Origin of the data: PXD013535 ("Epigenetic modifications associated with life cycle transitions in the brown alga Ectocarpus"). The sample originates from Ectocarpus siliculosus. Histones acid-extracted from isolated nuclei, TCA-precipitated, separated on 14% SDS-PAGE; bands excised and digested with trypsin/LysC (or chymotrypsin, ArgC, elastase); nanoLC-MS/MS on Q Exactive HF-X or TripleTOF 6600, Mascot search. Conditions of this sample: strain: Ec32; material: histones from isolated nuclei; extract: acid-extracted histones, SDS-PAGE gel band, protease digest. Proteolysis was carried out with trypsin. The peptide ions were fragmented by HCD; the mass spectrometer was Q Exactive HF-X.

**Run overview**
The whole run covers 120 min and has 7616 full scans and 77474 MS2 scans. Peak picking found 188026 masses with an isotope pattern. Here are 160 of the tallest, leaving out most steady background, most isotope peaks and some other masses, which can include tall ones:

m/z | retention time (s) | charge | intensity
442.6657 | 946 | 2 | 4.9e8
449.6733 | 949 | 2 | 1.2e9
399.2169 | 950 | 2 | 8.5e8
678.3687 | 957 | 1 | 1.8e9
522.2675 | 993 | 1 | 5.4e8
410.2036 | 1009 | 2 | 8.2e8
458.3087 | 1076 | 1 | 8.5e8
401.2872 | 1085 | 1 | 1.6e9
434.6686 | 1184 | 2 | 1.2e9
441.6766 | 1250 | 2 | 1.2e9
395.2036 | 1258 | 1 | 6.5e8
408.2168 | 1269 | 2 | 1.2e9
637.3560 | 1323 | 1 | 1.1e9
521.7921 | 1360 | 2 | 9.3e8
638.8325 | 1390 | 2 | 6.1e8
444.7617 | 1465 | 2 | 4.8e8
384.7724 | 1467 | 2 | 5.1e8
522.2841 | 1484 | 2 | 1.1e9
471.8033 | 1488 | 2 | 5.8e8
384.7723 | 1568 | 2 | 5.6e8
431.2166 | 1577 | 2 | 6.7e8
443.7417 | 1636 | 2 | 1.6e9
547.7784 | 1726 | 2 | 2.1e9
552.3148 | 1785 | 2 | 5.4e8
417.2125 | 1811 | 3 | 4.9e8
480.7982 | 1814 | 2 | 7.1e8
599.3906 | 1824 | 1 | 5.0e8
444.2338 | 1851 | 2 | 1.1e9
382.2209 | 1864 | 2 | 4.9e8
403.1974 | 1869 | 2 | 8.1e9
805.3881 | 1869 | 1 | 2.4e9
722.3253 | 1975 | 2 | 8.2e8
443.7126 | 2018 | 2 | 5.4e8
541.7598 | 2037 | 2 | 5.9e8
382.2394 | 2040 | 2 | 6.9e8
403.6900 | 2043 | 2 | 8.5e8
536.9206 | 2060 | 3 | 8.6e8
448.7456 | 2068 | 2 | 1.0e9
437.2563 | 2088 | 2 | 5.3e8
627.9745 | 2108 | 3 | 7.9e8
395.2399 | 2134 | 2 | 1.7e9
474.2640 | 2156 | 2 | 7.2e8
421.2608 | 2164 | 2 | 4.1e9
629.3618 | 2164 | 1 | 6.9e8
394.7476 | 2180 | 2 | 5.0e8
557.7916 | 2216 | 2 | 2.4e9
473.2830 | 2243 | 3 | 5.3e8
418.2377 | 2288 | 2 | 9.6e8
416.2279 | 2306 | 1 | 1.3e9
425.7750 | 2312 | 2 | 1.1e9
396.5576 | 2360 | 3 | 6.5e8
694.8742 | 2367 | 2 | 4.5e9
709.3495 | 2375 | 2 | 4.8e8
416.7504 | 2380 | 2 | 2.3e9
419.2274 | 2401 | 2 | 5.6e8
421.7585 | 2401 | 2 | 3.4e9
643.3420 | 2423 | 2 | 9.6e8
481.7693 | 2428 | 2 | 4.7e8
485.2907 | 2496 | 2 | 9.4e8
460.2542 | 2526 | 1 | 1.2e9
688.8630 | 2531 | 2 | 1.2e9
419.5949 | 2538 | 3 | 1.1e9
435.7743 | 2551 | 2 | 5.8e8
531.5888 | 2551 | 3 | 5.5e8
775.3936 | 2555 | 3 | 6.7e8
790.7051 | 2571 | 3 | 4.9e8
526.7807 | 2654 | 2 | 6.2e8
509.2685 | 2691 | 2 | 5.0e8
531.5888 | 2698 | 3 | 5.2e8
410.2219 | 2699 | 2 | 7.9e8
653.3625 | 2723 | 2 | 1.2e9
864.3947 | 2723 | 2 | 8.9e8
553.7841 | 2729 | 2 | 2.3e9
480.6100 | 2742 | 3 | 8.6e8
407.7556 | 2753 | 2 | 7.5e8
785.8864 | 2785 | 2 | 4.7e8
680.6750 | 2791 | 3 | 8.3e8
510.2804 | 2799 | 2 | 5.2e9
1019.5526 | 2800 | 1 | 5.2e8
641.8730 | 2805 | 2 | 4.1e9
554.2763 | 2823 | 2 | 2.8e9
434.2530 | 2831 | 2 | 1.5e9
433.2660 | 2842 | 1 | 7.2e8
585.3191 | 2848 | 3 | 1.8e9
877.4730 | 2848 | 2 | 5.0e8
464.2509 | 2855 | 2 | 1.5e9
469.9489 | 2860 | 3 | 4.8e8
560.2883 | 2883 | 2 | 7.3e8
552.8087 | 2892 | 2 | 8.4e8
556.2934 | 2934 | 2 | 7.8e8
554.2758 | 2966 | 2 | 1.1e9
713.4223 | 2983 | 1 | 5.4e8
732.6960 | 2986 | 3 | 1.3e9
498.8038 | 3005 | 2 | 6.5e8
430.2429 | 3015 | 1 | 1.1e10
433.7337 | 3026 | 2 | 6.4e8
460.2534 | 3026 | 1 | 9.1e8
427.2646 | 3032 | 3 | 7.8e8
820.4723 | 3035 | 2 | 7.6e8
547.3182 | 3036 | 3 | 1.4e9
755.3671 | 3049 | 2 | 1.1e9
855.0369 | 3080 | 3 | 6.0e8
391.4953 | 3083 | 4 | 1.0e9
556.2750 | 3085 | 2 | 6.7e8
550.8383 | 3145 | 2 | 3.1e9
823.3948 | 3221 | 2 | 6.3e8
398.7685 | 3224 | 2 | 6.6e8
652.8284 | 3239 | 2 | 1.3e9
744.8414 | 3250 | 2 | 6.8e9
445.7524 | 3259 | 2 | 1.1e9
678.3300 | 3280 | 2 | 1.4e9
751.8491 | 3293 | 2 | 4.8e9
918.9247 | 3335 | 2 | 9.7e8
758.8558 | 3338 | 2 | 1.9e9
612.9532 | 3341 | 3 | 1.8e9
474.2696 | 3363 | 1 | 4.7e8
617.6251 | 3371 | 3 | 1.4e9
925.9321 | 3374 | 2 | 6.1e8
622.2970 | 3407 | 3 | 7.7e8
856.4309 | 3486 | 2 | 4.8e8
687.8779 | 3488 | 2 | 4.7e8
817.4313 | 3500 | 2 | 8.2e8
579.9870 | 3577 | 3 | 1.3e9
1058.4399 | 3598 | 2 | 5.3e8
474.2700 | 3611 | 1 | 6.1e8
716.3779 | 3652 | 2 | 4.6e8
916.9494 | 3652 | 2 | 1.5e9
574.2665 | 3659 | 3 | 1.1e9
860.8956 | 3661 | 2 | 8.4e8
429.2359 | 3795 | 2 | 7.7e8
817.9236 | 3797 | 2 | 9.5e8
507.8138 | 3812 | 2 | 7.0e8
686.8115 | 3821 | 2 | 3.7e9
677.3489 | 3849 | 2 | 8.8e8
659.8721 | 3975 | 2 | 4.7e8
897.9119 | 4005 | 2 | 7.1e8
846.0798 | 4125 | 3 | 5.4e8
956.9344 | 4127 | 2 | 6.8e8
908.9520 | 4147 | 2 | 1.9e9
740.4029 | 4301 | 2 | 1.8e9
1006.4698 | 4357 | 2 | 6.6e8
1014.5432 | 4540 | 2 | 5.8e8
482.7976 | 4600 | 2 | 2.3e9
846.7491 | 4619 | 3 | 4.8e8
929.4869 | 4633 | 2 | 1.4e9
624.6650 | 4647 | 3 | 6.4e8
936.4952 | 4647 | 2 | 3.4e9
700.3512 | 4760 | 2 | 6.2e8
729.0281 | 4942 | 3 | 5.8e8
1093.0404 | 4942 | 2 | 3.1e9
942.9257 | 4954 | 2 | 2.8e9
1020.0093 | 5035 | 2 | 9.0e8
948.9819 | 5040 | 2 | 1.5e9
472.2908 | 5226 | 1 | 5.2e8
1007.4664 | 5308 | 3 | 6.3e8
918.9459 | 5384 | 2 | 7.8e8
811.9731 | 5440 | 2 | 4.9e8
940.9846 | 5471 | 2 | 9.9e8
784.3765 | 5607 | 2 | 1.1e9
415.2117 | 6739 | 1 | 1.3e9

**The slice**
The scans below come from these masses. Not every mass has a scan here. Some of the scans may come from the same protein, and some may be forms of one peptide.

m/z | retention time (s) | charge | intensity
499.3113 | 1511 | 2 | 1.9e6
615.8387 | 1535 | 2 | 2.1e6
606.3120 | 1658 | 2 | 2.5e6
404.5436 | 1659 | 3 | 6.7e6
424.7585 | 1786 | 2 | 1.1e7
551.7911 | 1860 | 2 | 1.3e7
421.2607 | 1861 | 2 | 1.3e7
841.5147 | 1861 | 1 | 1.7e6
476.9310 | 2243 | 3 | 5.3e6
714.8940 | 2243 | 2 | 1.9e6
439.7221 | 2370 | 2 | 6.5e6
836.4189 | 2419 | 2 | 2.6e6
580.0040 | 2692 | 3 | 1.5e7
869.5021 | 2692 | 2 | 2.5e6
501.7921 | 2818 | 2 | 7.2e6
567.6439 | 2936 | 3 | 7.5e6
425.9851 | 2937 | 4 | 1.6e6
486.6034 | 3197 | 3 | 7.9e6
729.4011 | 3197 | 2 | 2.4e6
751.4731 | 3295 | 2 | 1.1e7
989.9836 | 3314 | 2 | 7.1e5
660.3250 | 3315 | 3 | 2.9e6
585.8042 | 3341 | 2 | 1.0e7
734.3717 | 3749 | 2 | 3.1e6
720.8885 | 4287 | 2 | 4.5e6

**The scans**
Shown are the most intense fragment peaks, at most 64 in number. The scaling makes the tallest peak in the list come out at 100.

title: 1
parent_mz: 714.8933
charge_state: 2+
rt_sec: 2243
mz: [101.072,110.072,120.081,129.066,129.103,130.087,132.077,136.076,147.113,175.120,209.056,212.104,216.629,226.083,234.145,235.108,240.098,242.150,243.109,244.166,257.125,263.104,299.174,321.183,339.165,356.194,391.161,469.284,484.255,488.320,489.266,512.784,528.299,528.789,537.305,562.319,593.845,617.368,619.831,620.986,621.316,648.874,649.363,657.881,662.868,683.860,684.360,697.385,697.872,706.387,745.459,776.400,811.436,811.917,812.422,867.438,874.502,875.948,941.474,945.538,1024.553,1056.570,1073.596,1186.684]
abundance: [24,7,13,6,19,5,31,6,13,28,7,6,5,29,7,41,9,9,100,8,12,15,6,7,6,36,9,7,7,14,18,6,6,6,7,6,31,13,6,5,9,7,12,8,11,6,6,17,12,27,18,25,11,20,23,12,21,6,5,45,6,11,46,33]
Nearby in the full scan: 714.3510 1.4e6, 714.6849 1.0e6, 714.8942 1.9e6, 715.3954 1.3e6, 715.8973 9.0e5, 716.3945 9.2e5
Peak assignments: 101.072 -> immonium Q; 175.120 -> y1+; 226.083 -> b2-NH3+; 242.150 -> QL internal; 243.109 -> b2+; 339.165 -> b3-NH3+; 356.194 -> b3+; 484.255 -> b4+; 488.320 -> y4+; 528.299 -> y9-H2O++; 528.789 -> y9-NH3++; 537.305 -> y9++; 593.845 -> y10++; 617.368 -> y5+; 648.874 -> y11-H2O++; 649.363 -> y11-NH3++; 657.881 -> y11++; 706.387 -> p-NH3++; 745.459 -> y6+; 812.422 -> b7+; 874.502 -> y7+; 941.474 -> b8+; 945.538 -> y8+; 1056.570 -> y9-NH3+; 1073.596 -> y9+; 1186.684 -> y10+
First choice: NQLQAEKESLLR (99%)

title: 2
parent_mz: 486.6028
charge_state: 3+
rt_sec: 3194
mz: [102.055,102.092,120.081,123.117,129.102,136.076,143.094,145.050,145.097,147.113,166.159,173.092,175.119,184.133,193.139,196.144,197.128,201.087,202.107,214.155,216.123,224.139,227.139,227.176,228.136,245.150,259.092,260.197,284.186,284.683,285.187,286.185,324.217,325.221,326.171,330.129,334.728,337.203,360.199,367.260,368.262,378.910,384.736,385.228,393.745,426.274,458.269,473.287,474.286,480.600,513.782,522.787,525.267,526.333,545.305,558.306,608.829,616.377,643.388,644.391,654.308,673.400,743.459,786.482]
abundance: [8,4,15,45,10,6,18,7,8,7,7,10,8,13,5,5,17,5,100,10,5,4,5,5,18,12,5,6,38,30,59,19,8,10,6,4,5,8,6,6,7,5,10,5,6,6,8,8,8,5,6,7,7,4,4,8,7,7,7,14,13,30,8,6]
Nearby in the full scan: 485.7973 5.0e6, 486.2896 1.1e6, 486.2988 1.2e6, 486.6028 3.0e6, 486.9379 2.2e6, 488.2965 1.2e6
Peak assignments: 102.055 -> immonium E; 129.102 -> y1-H2O+; 147.113 -> y1+; 214.155 -> a2+; 224.139 -> b2-H2O+; 286.185 -> y2-NH3+; 326.171 -> b3-NH3+; 330.129 -> AEE internal; 337.203 -> y6++; 384.736 -> y7-H2O++; 385.228 -> y7-NH3++; 393.745 -> y7++; 458.269 -> y8++; 480.600 -> p-H2O+++; 513.782 -> y9-H2O++; 522.787 -> y9++; 525.267 -> b5-H2O+; 558.306 -> y10++; 608.829 -> y11++; 616.377 -> y5+; 654.308 -> b6-H2O+; 673.400 -> y6+; 786.482 -> y7+
First choice: QLTAEEIGEALRK (99%)

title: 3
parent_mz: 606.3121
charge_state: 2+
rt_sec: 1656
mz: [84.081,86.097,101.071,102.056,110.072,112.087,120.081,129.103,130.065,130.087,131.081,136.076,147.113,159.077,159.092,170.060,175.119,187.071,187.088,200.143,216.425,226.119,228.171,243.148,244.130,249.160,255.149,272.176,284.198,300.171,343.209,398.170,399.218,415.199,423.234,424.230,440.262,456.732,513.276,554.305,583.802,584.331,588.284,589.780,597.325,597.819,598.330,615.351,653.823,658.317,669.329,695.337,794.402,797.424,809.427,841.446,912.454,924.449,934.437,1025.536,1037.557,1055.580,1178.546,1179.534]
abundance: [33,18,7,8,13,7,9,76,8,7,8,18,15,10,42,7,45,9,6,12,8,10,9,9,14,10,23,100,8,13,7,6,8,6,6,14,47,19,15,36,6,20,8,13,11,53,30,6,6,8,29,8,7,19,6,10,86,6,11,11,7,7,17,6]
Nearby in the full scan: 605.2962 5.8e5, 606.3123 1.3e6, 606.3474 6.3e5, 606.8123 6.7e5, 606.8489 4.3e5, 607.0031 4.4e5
Peak assignments: 84.081 -> immonium K-NH3; 86.097 -> immonium L/I; 112.087 -> immonium R-NH3; 159.092 -> immonium W; 175.119 -> y1+; 244.130 -> DK internal; 272.176 -> a2+; 300.171 -> b2+; 343.209 -> y3+; 399.218 -> y7++; 415.199 -> b3+; 423.234 -> y4-NH3+; 440.262 -> y4+; 456.732 -> y8++; 513.276 -> y9++; 554.305 -> y5+; 658.317 -> b5+; 669.329 -> y6+; 797.424 -> y7+; 912.454 -> y8+; 1025.536 -> y9+
First choice: WIDKDNPPAR (99%)

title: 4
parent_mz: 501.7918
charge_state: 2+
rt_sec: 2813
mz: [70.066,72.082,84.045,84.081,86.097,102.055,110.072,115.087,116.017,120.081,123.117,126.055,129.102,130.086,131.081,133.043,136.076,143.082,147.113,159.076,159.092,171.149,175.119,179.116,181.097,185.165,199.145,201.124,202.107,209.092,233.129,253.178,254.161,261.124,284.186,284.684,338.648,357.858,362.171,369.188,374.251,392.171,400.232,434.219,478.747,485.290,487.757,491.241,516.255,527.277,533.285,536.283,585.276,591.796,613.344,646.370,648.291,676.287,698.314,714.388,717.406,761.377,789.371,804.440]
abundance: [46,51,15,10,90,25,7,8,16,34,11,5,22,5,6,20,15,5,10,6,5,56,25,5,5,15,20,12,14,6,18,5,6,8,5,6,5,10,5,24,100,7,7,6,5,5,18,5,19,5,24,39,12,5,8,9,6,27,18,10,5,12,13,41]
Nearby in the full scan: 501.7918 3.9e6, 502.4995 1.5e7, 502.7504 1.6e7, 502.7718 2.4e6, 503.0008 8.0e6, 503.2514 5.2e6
Peak assignments: 72.082 -> immonium V; 86.097 -> immonium L/I; 133.043 -> immonium C(cam); 171.149 -> a2+; 175.119 -> y1+; 199.145 -> b2+; 434.219 -> y3+; 516.255 -> y4-NH3+; 533.285 -> y4+; 646.370 -> y5+; 717.406 -> y6+; 804.440 -> y7+
First choice: VVSALVC(+57.02)VR (99%)

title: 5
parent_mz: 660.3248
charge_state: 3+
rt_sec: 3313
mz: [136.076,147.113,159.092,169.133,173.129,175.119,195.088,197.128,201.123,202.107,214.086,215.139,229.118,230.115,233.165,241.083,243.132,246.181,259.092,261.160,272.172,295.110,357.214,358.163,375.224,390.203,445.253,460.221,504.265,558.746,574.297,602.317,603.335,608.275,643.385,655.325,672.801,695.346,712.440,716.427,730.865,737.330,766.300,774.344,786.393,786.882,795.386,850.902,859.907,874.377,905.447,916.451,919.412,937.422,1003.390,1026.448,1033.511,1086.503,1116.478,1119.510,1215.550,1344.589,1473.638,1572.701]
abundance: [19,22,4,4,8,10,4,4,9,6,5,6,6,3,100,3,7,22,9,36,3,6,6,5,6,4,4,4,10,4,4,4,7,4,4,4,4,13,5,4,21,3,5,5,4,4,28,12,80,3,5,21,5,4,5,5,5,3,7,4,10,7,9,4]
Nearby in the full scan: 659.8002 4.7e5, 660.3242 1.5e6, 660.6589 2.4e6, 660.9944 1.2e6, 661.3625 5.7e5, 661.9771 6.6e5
Peak assignments: 147.113 -> y1+; 201.123 -> VE-CO internal; 215.139 -> LE-CO internal; 229.118 -> VE internal; 233.165 -> a2+; 241.083 -> EE-H2O internal; 243.132 -> LE internal; 246.181 -> y2+; 259.092 -> EE internal; 261.160 -> b2+; 357.214 -> y3-H2O+; 358.163 -> VEE internal; 375.224 -> y3+; 390.203 -> b3+; 504.265 -> y4+; 558.746 -> b10-H2O++; 602.317 -> y10++; 603.335 -> y5+; 695.346 -> y12++; 730.865 -> y13++; 795.386 -> y14++; 850.902 -> y15-H2O++; 859.907 -> y15++; 916.451 -> y16++
First choice: FLEEAGERDSEIVEEVK (99%)

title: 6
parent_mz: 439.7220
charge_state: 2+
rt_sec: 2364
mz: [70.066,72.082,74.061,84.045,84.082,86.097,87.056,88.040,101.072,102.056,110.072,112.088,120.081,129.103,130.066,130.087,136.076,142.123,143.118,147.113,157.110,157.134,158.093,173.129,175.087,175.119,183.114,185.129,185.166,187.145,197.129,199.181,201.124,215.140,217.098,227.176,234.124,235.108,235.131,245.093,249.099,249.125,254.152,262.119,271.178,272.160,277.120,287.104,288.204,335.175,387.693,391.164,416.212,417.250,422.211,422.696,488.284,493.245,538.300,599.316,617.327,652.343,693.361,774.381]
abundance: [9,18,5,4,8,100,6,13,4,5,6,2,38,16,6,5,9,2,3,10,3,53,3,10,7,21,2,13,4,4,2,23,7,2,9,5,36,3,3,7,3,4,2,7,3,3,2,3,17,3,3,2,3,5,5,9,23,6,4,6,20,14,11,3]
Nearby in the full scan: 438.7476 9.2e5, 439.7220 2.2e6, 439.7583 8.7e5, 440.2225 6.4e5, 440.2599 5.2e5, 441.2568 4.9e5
Peak assignments: 84.045 -> immonium E-H2O; 86.097 -> immonium L/I; 87.056 -> a1+; 102.056 -> immonium E; 112.088 -> immonium R-NH3; 120.081 -> immonium F; 157.110 -> y1-H2O+; 158.093 -> y1-NH3+; 175.119 -> y1+; 234.124 -> a2+; 245.093 -> b2-NH3+; 249.125 -> FE-CO internal; 262.119 -> b2+; 271.178 -> y2-NH3+; 277.120 -> FE internal; 288.204 -> y2+; 391.164 -> b3+; 417.250 -> y3+; 488.284 -> y4+; 599.316 -> y5-H2O+; 617.327 -> y5+
First choice: NFEAELR (99%)

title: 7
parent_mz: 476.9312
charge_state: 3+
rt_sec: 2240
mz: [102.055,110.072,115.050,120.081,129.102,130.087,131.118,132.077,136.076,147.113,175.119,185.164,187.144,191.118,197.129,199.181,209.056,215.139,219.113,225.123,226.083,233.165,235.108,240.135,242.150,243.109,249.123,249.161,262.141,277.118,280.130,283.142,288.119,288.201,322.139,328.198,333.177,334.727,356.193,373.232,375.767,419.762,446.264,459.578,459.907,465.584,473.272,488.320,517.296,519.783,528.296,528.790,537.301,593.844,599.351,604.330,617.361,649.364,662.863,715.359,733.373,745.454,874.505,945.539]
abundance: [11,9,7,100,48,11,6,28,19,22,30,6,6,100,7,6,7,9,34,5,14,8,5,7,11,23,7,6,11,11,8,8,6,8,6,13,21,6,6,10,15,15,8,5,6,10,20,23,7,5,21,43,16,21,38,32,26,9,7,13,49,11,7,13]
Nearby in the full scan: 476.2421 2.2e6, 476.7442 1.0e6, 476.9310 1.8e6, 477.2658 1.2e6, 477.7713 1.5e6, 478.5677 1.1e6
The same neutral mass as scan 1, at another charge and at about the same time. Shared peaks include that scan's y1+, y4+, y5+, y6+, y7+, y8+, y9++ and y10++.
Peak assignments: 102.055 -> immonium E; 175.119 -> y1+; 226.083 -> b2-NH3+; 243.109 -> b2+; 288.201 -> y2+; 328.198 -> a3+; 356.193 -> b3+; 373.232 -> y6++; 473.272 -> y8++; 488.320 -> y4+; 528.296 -> y9-H2O++; 528.790 -> y9-NH3++; 537.301 -> y9++; 593.844 -> y10++; 599.351 -> y5-H2O+; 617.361 -> y5+; 649.364 -> y11-NH3++; 745.454 -> y6+; 874.505 -> y7+; 945.539 -> y8+
First choice: NQLQAEKESLLR (99%)
Likely also present: AFESALADK/2 at m/z 476.24, with 147.113 -> y1+; 219.113 -> b2+; 262.141 -> y2+; 333.177 -> y3+; 446.264 -> y4+; 517.296 -> y5+; 604.330 -> y6+; 733.373 -> y7+

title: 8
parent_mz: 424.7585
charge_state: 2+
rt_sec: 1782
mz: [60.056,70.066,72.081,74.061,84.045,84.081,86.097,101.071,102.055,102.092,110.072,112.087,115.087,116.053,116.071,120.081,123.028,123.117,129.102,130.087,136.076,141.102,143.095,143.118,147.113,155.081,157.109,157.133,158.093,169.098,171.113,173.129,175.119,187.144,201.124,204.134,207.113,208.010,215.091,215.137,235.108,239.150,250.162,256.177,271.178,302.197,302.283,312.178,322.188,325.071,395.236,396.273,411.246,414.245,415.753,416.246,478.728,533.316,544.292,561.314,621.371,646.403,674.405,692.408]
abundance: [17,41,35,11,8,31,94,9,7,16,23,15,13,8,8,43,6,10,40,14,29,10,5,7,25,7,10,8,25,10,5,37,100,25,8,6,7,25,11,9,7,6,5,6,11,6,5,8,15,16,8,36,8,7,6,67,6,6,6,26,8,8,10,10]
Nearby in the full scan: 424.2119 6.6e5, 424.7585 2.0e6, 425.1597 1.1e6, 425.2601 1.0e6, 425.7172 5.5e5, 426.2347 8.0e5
Peak assignments: 72.081 -> immonium V; 86.097 -> immonium L/I; 112.087 -> immonium R-NH3; 120.081 -> immonium F; 143.118 -> AV-CO internal; 157.109 -> y1-H2O+; 158.093 -> y1-NH3+; 171.113 -> AV internal; 175.119 -> y1+; 207.113 -> SF-CO internal; 235.108 -> SF internal; 271.178 -> y2-NH3+; 414.245 -> b4+; 415.753 -> p-H2O++; 416.246 -> p-NH3++; 533.316 -> a5+; 544.292 -> b5-NH3+; 561.314 -> b5+; 621.371 -> y5+; 692.408 -> y6+
First choice: RAVSFLR (85%) or none of these (15%)

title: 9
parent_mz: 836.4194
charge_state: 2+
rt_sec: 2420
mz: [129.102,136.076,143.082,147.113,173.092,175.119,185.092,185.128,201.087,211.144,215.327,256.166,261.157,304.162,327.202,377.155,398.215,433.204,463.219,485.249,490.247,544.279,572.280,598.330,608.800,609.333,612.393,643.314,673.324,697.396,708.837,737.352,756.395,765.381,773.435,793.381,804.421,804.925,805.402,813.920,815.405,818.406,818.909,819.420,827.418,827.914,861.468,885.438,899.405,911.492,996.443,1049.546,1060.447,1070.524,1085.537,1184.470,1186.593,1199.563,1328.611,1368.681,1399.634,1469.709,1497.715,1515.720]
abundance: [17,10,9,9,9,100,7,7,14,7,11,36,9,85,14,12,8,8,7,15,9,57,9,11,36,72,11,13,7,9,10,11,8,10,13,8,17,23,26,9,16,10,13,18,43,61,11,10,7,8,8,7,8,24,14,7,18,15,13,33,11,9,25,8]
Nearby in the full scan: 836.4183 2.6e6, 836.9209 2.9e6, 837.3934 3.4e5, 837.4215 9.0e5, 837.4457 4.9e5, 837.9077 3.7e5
Peak assignments: 143.082 -> b2+; 173.092 -> AE-CO internal; 175.119 -> y1+; 185.128 -> AL internal; 201.087 -> AE internal; 256.166 -> b3+; 304.162 -> y2+; 327.202 -> b4+; 433.204 -> y3+; 544.279 -> y9++; 572.280 -> y4-NH3+; 608.800 -> y10++; 643.314 -> y5-NH3+; 673.324 -> y11++; 708.837 -> y12++; 756.395 -> y6-NH3+; 765.381 -> y13++; 827.418 -> p-H2O++; 827.914 -> p-H2O++ 13C; 885.438 -> y7-NH3+; 899.405 -> b9+; 1070.524 -> y9-NH3+; 1199.563 -> y10-NH3+; 1328.611 -> y11-NH3+; 1368.681 -> b13+; 1399.634 -> y12-NH3+; 1497.715 -> b14+
First choice: AALAEEGQEIAREER (99%)

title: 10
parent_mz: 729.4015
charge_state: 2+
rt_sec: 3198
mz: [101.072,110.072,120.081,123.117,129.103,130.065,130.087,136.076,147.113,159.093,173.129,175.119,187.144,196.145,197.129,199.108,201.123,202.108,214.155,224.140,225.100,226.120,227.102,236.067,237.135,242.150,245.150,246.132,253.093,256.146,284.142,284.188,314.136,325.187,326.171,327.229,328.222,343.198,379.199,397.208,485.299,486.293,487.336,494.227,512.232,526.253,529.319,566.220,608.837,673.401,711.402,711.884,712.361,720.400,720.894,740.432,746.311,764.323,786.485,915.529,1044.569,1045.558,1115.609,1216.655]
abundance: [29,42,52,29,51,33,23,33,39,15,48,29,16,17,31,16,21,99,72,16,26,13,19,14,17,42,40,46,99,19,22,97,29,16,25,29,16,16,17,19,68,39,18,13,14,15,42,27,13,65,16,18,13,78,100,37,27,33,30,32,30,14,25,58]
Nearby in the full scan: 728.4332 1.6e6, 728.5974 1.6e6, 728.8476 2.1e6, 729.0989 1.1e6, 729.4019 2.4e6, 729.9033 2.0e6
Same neutral mass as scan 2, in a different charge state and at about the same time. Recurring here: scan 2's y1+, y6+, y7+ and y11++.
Peak assignments: 101.072 -> a1+; 129.103 -> y1-H2O+; 130.087 -> y1-NH3+; 147.113 -> y1+; 214.155 -> a2+; 224.140 -> b2-H2O+; 242.150 -> b2+; 325.187 -> b3-H2O+; 326.171 -> b3-NH3+; 343.198 -> b3+; 397.208 -> b4-NH3+; 487.336 -> y4+; 526.253 -> b5-NH3+; 608.837 -> y11++; 673.401 -> y6+; 720.400 -> p-H2O++; 720.894 -> p-NH3++; 786.485 -> y7+; 915.529 -> y8+; 1044.569 -> y9+; 1115.609 -> y10+; 1216.655 -> y11+
First choice: QLTAEEIGEALRK (99%)

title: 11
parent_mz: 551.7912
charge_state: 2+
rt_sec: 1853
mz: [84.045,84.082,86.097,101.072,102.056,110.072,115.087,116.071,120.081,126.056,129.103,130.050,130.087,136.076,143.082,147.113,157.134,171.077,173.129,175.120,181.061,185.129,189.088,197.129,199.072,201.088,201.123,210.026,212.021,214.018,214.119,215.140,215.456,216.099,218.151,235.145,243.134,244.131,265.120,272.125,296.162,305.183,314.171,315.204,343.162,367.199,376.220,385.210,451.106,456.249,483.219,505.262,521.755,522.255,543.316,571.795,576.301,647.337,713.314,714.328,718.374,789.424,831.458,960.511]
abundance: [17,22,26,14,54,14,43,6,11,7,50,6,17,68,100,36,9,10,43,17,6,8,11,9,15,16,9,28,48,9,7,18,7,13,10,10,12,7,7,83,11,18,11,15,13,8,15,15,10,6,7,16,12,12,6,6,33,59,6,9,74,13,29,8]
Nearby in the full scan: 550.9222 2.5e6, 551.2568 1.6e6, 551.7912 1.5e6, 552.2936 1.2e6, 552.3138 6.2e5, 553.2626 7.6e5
Peak assignments: 84.045 -> immonium E-H2O; 84.082 -> immonium K-NH3; 86.097 -> immonium L/I; 102.056 -> immonium E; 115.087 -> a2+; 129.103 -> y1-H2O+; 130.087 -> y1-NH3+; 143.082 -> b2+; 147.113 -> y1+; 157.134 -> LA-CO internal; 185.129 -> LA internal; 201.088 -> AE internal; 201.123 -> y2-NH3+; 214.119 -> AAA internal; 215.140 -> EL-CO internal; 218.151 -> y2+; 243.134 -> EL internal; 244.131 -> a3+; 272.125 -> b3+; 296.162 -> AEL-H2O internal; 305.183 -> y3+; 314.171 -> AEL internal; 343.162 -> AAAE internal; 367.199 -> b4-H2O+; 376.220 -> y4+; 385.210 -> b4+; 456.249 -> b5+; 505.262 -> y5+; 576.301 -> y6+; 647.337 -> y7+; 718.374 -> y8+; 831.458 -> y9+; 960.511 -> y10+
First choice: AAELAAAEASAK (99%)

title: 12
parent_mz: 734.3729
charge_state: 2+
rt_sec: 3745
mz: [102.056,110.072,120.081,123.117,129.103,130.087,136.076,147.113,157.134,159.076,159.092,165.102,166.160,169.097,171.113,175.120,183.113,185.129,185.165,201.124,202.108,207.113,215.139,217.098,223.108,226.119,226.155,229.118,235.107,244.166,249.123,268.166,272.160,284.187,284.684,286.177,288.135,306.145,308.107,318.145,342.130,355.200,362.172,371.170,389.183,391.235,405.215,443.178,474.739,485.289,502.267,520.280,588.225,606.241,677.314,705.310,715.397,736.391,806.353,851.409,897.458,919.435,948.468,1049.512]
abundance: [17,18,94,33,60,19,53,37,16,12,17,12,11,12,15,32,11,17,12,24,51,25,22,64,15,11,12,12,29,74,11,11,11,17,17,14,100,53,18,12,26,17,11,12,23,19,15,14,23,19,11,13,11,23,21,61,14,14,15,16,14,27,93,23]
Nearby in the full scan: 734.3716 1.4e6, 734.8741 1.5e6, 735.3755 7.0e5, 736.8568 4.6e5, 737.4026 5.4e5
Peak assignments: no assignments
First choice: unassigned

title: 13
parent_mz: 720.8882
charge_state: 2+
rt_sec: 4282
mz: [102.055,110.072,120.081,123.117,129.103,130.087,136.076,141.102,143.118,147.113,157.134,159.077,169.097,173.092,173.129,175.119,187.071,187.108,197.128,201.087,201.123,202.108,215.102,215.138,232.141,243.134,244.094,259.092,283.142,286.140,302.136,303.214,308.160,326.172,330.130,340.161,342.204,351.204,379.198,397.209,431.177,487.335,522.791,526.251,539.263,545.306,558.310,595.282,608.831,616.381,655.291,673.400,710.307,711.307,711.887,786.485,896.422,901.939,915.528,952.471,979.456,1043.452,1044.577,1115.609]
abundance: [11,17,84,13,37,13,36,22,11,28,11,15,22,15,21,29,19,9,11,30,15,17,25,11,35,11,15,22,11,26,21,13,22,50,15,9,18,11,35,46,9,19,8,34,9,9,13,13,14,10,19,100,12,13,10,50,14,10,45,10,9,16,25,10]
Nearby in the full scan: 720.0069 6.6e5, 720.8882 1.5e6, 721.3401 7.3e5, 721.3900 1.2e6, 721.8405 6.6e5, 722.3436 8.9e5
Relative to scan 2, the neutral mass is about 17.02 Da lighter. Recurring here: scan 2's y1+, y5+, y6+, y7+, y9++, y10++ and y11++.
Peak assignments: 102.055 -> immonium E; 129.103 -> y1-H2O+; 130.087 -> y1-NH3+; 147.113 -> y1+; 159.077 -> GE-CO internal; 173.092 -> TA internal; 187.071 -> GE internal; 197.128 -> a2+; 201.087 -> AE internal; 215.138 -> LT internal; 243.134 -> EI internal; 259.092 -> EE internal; 302.136 -> TAE internal; 303.214 -> y2+; 308.160 -> b3-H2O+; 326.172 -> b3+; 330.130 -> AEE internal; 379.198 -> b4-H2O+; 397.209 -> b4+; 431.177 -> TAEE internal; 487.335 -> y4+; 522.791 -> y9++; 526.251 -> b5+; 558.310 -> y10++; 608.831 -> y11++; 616.381 -> y5+; 655.291 -> b6+; 673.400 -> y6+; 711.887 -> p-H2O++; 786.485 -> y7+; 915.528 -> y8+; 1044.577 -> y9+; 1115.609 -> y10+
First choice: (-17.03)-QLTAEEIGEALRK (99%)

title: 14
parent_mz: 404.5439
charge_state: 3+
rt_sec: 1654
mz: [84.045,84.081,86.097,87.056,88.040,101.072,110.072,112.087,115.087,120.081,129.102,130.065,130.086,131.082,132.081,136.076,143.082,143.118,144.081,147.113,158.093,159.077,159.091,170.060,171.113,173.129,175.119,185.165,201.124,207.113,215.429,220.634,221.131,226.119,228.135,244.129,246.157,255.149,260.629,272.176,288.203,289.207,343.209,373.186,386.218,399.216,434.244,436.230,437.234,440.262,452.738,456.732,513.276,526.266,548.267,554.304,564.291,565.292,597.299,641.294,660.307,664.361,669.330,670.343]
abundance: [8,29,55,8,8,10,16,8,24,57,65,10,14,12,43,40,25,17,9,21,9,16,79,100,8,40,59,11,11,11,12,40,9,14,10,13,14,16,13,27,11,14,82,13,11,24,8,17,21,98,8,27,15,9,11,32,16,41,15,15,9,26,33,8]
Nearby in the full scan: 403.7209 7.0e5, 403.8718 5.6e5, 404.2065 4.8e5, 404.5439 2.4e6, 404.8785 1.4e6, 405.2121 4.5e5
Same neutral mass as scan 3, at another charge and at about the same time. Recurring here: scan 3's y1+, y3+, y4+, y5+, y6+, y7++, y8++ and y9++.
Peak assignments: 84.081 -> immonium K-NH3; 86.097 -> immonium L/I; 87.056 -> immonium N; 88.040 -> immonium D; 112.087 -> immonium R-NH3; 158.093 -> y1-NH3+; 159.091 -> immonium W; 175.119 -> y1+; 220.634 -> y4++; 246.157 -> y2+; 272.176 -> a2+; 343.209 -> y3+; 399.216 -> y7++; 440.262 -> y4+; 456.732 -> y8++; 513.276 -> y9++; 526.266 -> b4-NH3+; 554.304 -> y5+; 641.294 -> b5-NH3+; 669.330 -> y6+
First choice: WIDKDNPPAR (99%)

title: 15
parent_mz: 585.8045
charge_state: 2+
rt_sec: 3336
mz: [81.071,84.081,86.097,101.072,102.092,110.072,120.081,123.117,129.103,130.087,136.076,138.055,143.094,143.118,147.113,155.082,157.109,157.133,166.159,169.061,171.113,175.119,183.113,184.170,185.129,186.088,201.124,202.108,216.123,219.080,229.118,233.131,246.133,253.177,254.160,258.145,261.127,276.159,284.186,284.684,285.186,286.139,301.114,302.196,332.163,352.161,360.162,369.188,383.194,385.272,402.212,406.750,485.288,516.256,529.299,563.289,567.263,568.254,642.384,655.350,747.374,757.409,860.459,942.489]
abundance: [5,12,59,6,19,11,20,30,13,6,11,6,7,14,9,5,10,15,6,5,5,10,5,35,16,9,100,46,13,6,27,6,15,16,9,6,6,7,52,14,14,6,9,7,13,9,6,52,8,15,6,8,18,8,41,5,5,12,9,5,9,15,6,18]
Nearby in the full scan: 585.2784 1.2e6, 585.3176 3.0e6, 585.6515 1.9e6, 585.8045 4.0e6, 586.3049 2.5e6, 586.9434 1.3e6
Peak assignments: 84.081 -> immonium K-NH3; 86.097 -> immonium L/I; 101.072 -> immonium Q; 129.103 -> y1-H2O+; 130.087 -> y1-NH3+; 147.113 -> y1+; 201.124 -> a2+; 229.118 -> b2+; 258.145 -> a3+; 276.159 -> y2+; 286.139 -> b3+; 301.114 -> GQD internal; 383.194 -> DLPG internal; 529.299 -> y5+; 642.384 -> y6+; 757.409 -> y7+; 942.489 -> y9+
First choice: DLGQDLPGVEK (99%)

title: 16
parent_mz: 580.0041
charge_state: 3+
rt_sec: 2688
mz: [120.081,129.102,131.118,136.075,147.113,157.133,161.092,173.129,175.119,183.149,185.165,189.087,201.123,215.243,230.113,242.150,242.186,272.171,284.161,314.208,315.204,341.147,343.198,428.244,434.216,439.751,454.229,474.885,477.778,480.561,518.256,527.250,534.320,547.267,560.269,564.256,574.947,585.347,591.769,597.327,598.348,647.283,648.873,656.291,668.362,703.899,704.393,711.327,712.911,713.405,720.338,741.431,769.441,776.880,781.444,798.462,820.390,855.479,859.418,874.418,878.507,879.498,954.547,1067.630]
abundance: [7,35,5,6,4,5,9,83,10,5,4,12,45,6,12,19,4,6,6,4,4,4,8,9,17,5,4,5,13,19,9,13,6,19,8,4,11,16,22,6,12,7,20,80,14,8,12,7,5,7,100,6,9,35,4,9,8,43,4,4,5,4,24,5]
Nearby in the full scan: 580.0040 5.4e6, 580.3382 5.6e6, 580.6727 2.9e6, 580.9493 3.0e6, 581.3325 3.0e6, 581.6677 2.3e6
Peak assignments: 173.129 -> a2+; 175.119 -> y1+; 201.123 -> b2+; 230.113 -> TGA internal; 242.150 -> GAI internal; 272.171 -> y2+; 314.208 -> b3+; 343.198 -> IQT internal; 428.244 -> y10++; 477.778 -> y11++; 534.320 -> y12++; 585.347 -> y6+; 598.348 -> y14++; 648.873 -> y15++; 703.899 -> y16-H2O++; 704.393 -> y16-NH3++; 741.431 -> y8+; 769.441 -> y17++; 798.462 -> y9+; 855.479 -> y10+; 954.547 -> y11+; 1067.630 -> y12+
First choice: TVIQTGAIVGGGVGGAKPR (99%)
Likely also present: SLTNKEGEPLAFTTTK/3 at m/z 579.64, with 147.113 -> y1+; 597.327 -> y5+; 668.362 -> y6+; 781.444 -> y7+; 859.418 -> b8+

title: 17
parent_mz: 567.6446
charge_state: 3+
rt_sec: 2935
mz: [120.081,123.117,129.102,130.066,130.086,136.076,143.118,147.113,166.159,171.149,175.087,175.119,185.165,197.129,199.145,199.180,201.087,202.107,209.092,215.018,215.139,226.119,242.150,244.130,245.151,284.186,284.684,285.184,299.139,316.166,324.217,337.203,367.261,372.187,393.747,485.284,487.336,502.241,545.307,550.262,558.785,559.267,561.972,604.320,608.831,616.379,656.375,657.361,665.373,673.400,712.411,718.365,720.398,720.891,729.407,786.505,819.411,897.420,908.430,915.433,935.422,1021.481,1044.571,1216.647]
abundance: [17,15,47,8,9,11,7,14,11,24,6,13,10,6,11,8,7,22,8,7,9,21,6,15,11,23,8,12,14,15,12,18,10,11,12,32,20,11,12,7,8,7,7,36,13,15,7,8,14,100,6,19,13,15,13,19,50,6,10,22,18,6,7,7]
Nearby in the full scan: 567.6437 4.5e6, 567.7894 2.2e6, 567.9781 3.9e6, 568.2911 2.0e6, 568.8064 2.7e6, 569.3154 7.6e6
Compared with scan 10, the neutral mass is about 243.12 Da heavier. Shared peaks include that scan's y1+, y4+, y6+, y9+, y11+ and y11++.
Peak assignments: 129.102 -> y1-H2O+; 130.086 -> y1-NH3+; 147.113 -> y1+; 226.119 -> b2-H2O+; 244.130 -> b2+; 337.203 -> y6++; 372.187 -> b3+; 393.747 -> y7++; 487.336 -> y4+; 561.972 -> p-NH3+++; 608.831 -> y11++; 616.379 -> y5+; 656.375 -> y6-NH3+; 657.361 -> b6+; 665.373 -> y12++; 673.400 -> y6+; 720.398 -> y13-H2O++; 720.891 -> y13-NH3++; 729.407 -> y13++; 1044.571 -> y9+; 1216.647 -> y11+
First choice: DKQLTAEEIGEALRK (99%)

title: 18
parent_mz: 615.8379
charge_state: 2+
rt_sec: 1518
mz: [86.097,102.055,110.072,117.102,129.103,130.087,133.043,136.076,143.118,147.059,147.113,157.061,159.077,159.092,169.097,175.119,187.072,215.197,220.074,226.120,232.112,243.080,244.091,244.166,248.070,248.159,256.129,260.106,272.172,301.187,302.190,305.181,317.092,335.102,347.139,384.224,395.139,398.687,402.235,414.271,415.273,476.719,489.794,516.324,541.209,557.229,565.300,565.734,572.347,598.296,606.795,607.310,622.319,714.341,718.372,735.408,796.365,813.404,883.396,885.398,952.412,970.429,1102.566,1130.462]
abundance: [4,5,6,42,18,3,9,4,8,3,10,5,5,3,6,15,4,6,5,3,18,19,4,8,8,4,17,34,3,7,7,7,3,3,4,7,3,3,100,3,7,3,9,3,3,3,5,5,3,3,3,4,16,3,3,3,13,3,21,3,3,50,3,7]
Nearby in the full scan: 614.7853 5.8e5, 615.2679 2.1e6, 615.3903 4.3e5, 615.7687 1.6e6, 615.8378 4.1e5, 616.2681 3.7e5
Compared with scan 11, the neutral mass is about 128.09 Da heavier. Recurring here: scan 11's y1+, y3+ and y8+.
Peak assignments: 86.097 -> immonium L/I; 102.055 -> immonium E; 129.103 -> y1-H2O+; 130.087 -> y1-NH3+; 147.113 -> y1+; 305.181 -> y3+; 718.372 -> y8+; 1102.566 -> y12+
First choice: KAAELAAAEASAK (90%)

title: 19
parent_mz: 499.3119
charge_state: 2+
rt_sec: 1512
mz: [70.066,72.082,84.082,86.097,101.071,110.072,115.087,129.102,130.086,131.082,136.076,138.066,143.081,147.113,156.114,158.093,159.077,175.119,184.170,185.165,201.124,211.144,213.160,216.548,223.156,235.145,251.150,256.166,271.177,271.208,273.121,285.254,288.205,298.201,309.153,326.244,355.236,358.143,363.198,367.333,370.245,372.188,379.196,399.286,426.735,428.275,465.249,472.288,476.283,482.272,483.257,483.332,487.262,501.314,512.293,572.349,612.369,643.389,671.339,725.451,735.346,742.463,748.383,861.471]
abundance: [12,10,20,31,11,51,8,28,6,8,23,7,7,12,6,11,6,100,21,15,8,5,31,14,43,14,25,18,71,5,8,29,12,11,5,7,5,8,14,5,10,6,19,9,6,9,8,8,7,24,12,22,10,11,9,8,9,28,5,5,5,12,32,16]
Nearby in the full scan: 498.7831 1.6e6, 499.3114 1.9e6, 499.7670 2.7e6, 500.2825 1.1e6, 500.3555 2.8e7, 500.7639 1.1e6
Peak assignments: 70.066 -> immonium P; 72.082 -> immonium V; 84.082 -> immonium K-NH3; 86.097 -> immonium L/I; 115.087 -> a2+; 143.081 -> b2+; 158.093 -> y1-NH3+; 175.119 -> y1+; 256.166 -> b3+; 355.236 -> b4+; 428.275 -> y8++; 501.314 -> y4+; 572.349 -> y5+; 643.389 -> y6+; 742.463 -> y7+
First choice: AALVAAPTKR (99%)

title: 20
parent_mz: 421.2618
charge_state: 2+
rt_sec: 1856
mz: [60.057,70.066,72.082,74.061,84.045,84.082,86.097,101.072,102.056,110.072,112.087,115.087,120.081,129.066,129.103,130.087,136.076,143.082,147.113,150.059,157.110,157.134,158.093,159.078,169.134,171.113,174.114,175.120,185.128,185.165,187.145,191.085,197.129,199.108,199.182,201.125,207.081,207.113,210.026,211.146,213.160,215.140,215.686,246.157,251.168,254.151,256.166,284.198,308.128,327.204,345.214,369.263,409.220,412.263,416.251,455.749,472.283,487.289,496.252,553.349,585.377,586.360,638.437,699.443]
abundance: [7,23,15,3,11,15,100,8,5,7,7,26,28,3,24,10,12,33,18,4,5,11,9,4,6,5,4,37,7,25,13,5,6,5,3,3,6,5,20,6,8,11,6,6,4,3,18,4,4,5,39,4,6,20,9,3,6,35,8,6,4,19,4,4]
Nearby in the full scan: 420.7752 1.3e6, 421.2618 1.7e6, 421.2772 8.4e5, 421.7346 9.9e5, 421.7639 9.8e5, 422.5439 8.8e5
Relative to scan 19, the neutral mass is about 156.10 Da lighter. Recurring here: scan 19's b2+ and b3+. Shifted by that mass: scan 19's y4+ to 345.214 (y3+ here), y5+ to 416.251 (y4+ here), y6+ to 487.289 (y5+ here), y7+ to 586.360 (y6+ here).
Peak assignments: 70.066 -> immonium P; 72.082 -> immonium V; 74.061 -> immonium T; 84.082 -> immonium K-NH3; 86.097 -> immonium L/I; 115.087 -> a2+; 129.103 -> y1-H2O+; 130.087 -> y1-NH3+; 143.082 -> b2+; 147.113 -> y1+; 157.134 -> AL-CO internal; 171.113 -> VA internal; 185.128 -> AL internal; 185.165 -> LV-CO internal; 199.108 -> PT internal; 213.160 -> LV internal; 256.166 -> b3+; 284.198 -> ALV internal; 327.204 -> y3-H2O+; 345.214 -> y3+; 416.251 -> y4+; 487.289 -> y5+; 586.360 -> y6+; 699.443 -> y7+
First choice: AALVAAPTK (99%)

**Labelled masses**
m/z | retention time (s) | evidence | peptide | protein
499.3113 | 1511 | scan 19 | AALVAAPTKR | Peroxisomal membrane protein PEX14 (D8LIY3)
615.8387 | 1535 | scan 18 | KAAELAAAEASAK | Peroxisomal membrane protein PEX14 (D8LIY3)
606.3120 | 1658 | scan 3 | WIDKDNPPAR | Peroxisomal membrane protein PEX14 (D8LIY3)
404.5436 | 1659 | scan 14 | WIDKDNPPAR | Peroxisomal membrane protein PEX14 (D8LIY3)
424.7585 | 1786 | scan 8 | RAVSFLR | Peroxisomal membrane protein PEX14 (D8LIY3)
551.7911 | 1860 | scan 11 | AAELAAAEASAK | Peroxisomal membrane protein PEX14 (D8LIY3)
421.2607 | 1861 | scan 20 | AALVAAPTK | Peroxisomal membrane protein PEX14 (D8LIY3)
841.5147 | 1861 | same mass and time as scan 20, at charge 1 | AALVAAPTK | Peroxisomal membrane protein PEX14 (D8LIY3)
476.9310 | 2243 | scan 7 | NQLQAEKESLLR | Uncharacterized protein (D7G6V9)
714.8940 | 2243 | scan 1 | NQLQAEKESLLR | Uncharacterized protein (D7G6V9)
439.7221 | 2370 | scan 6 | NFEAELR | Uncharacterized protein (D7G6V9)
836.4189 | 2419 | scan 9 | AALAEEGQEIAREER | Uncharacterized protein (D7G6V9)
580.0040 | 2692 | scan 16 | TVIQTGAIVGGGVGGAKPR | Peroxisomal membrane protein PEX14 (D8LIY3)
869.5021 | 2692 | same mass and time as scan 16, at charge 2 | TVIQTGAIVGGGVGGAKPR | Peroxisomal membrane protein PEX14 (D8LIY3)
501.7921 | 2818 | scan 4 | VVSALVC(+57.02)VR | Peroxisomal membrane protein PEX14 (D8LIY3)
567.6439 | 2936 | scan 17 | DKQLTAEEIGEALRK | Peroxisomal membrane protein PEX14 (D8LIY3)
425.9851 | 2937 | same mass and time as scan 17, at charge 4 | DKQLTAEEIGEALRK | Peroxisomal membrane protein PEX14 (D8LIY3)
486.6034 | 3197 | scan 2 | QLTAEEIGEALRK | Peroxisomal membrane protein PEX14 (D8LIY3)
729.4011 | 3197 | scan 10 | QLTAEEIGEALRK | Peroxisomal membrane protein PEX14 (D8LIY3)
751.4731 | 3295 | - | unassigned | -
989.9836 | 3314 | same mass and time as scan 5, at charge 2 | FLEEAGERDSEIVEEVK | Uncharacterized protein (D7G6V9)
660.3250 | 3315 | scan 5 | FLEEAGERDSEIVEEVK | Uncharacterized protein (D7G6V9)
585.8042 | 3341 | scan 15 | DLGQDLPGVEK | Peroxisomal membrane protein PEX14 (D8LIY3)
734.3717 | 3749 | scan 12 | unassigned | -
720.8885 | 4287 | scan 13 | (-17.03)-QLTAEEIGEALRK | Peroxisomal membrane protein PEX14 (D8LIY3)

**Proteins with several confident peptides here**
- Scans 1, 5, 6, 7 and 9: 4 peptides of Uncharacterized protein (Esi_0008_0044, D7G6V9). These scans cover residues 33-49, 67-93 and 123-129 of its 199 residues.
- Scans 2, 3, 4, 8, 10, 11, 13, 14, 15, 16, 17, 18, 19 and 20: 11 peptides of Peroxisomal membrane protein PEX14 (Esi_0023_0117, D8LIY3). These scans cover residues 11-17, 35-61, 64-73, 145-164 and 169-197 of its 215 residues.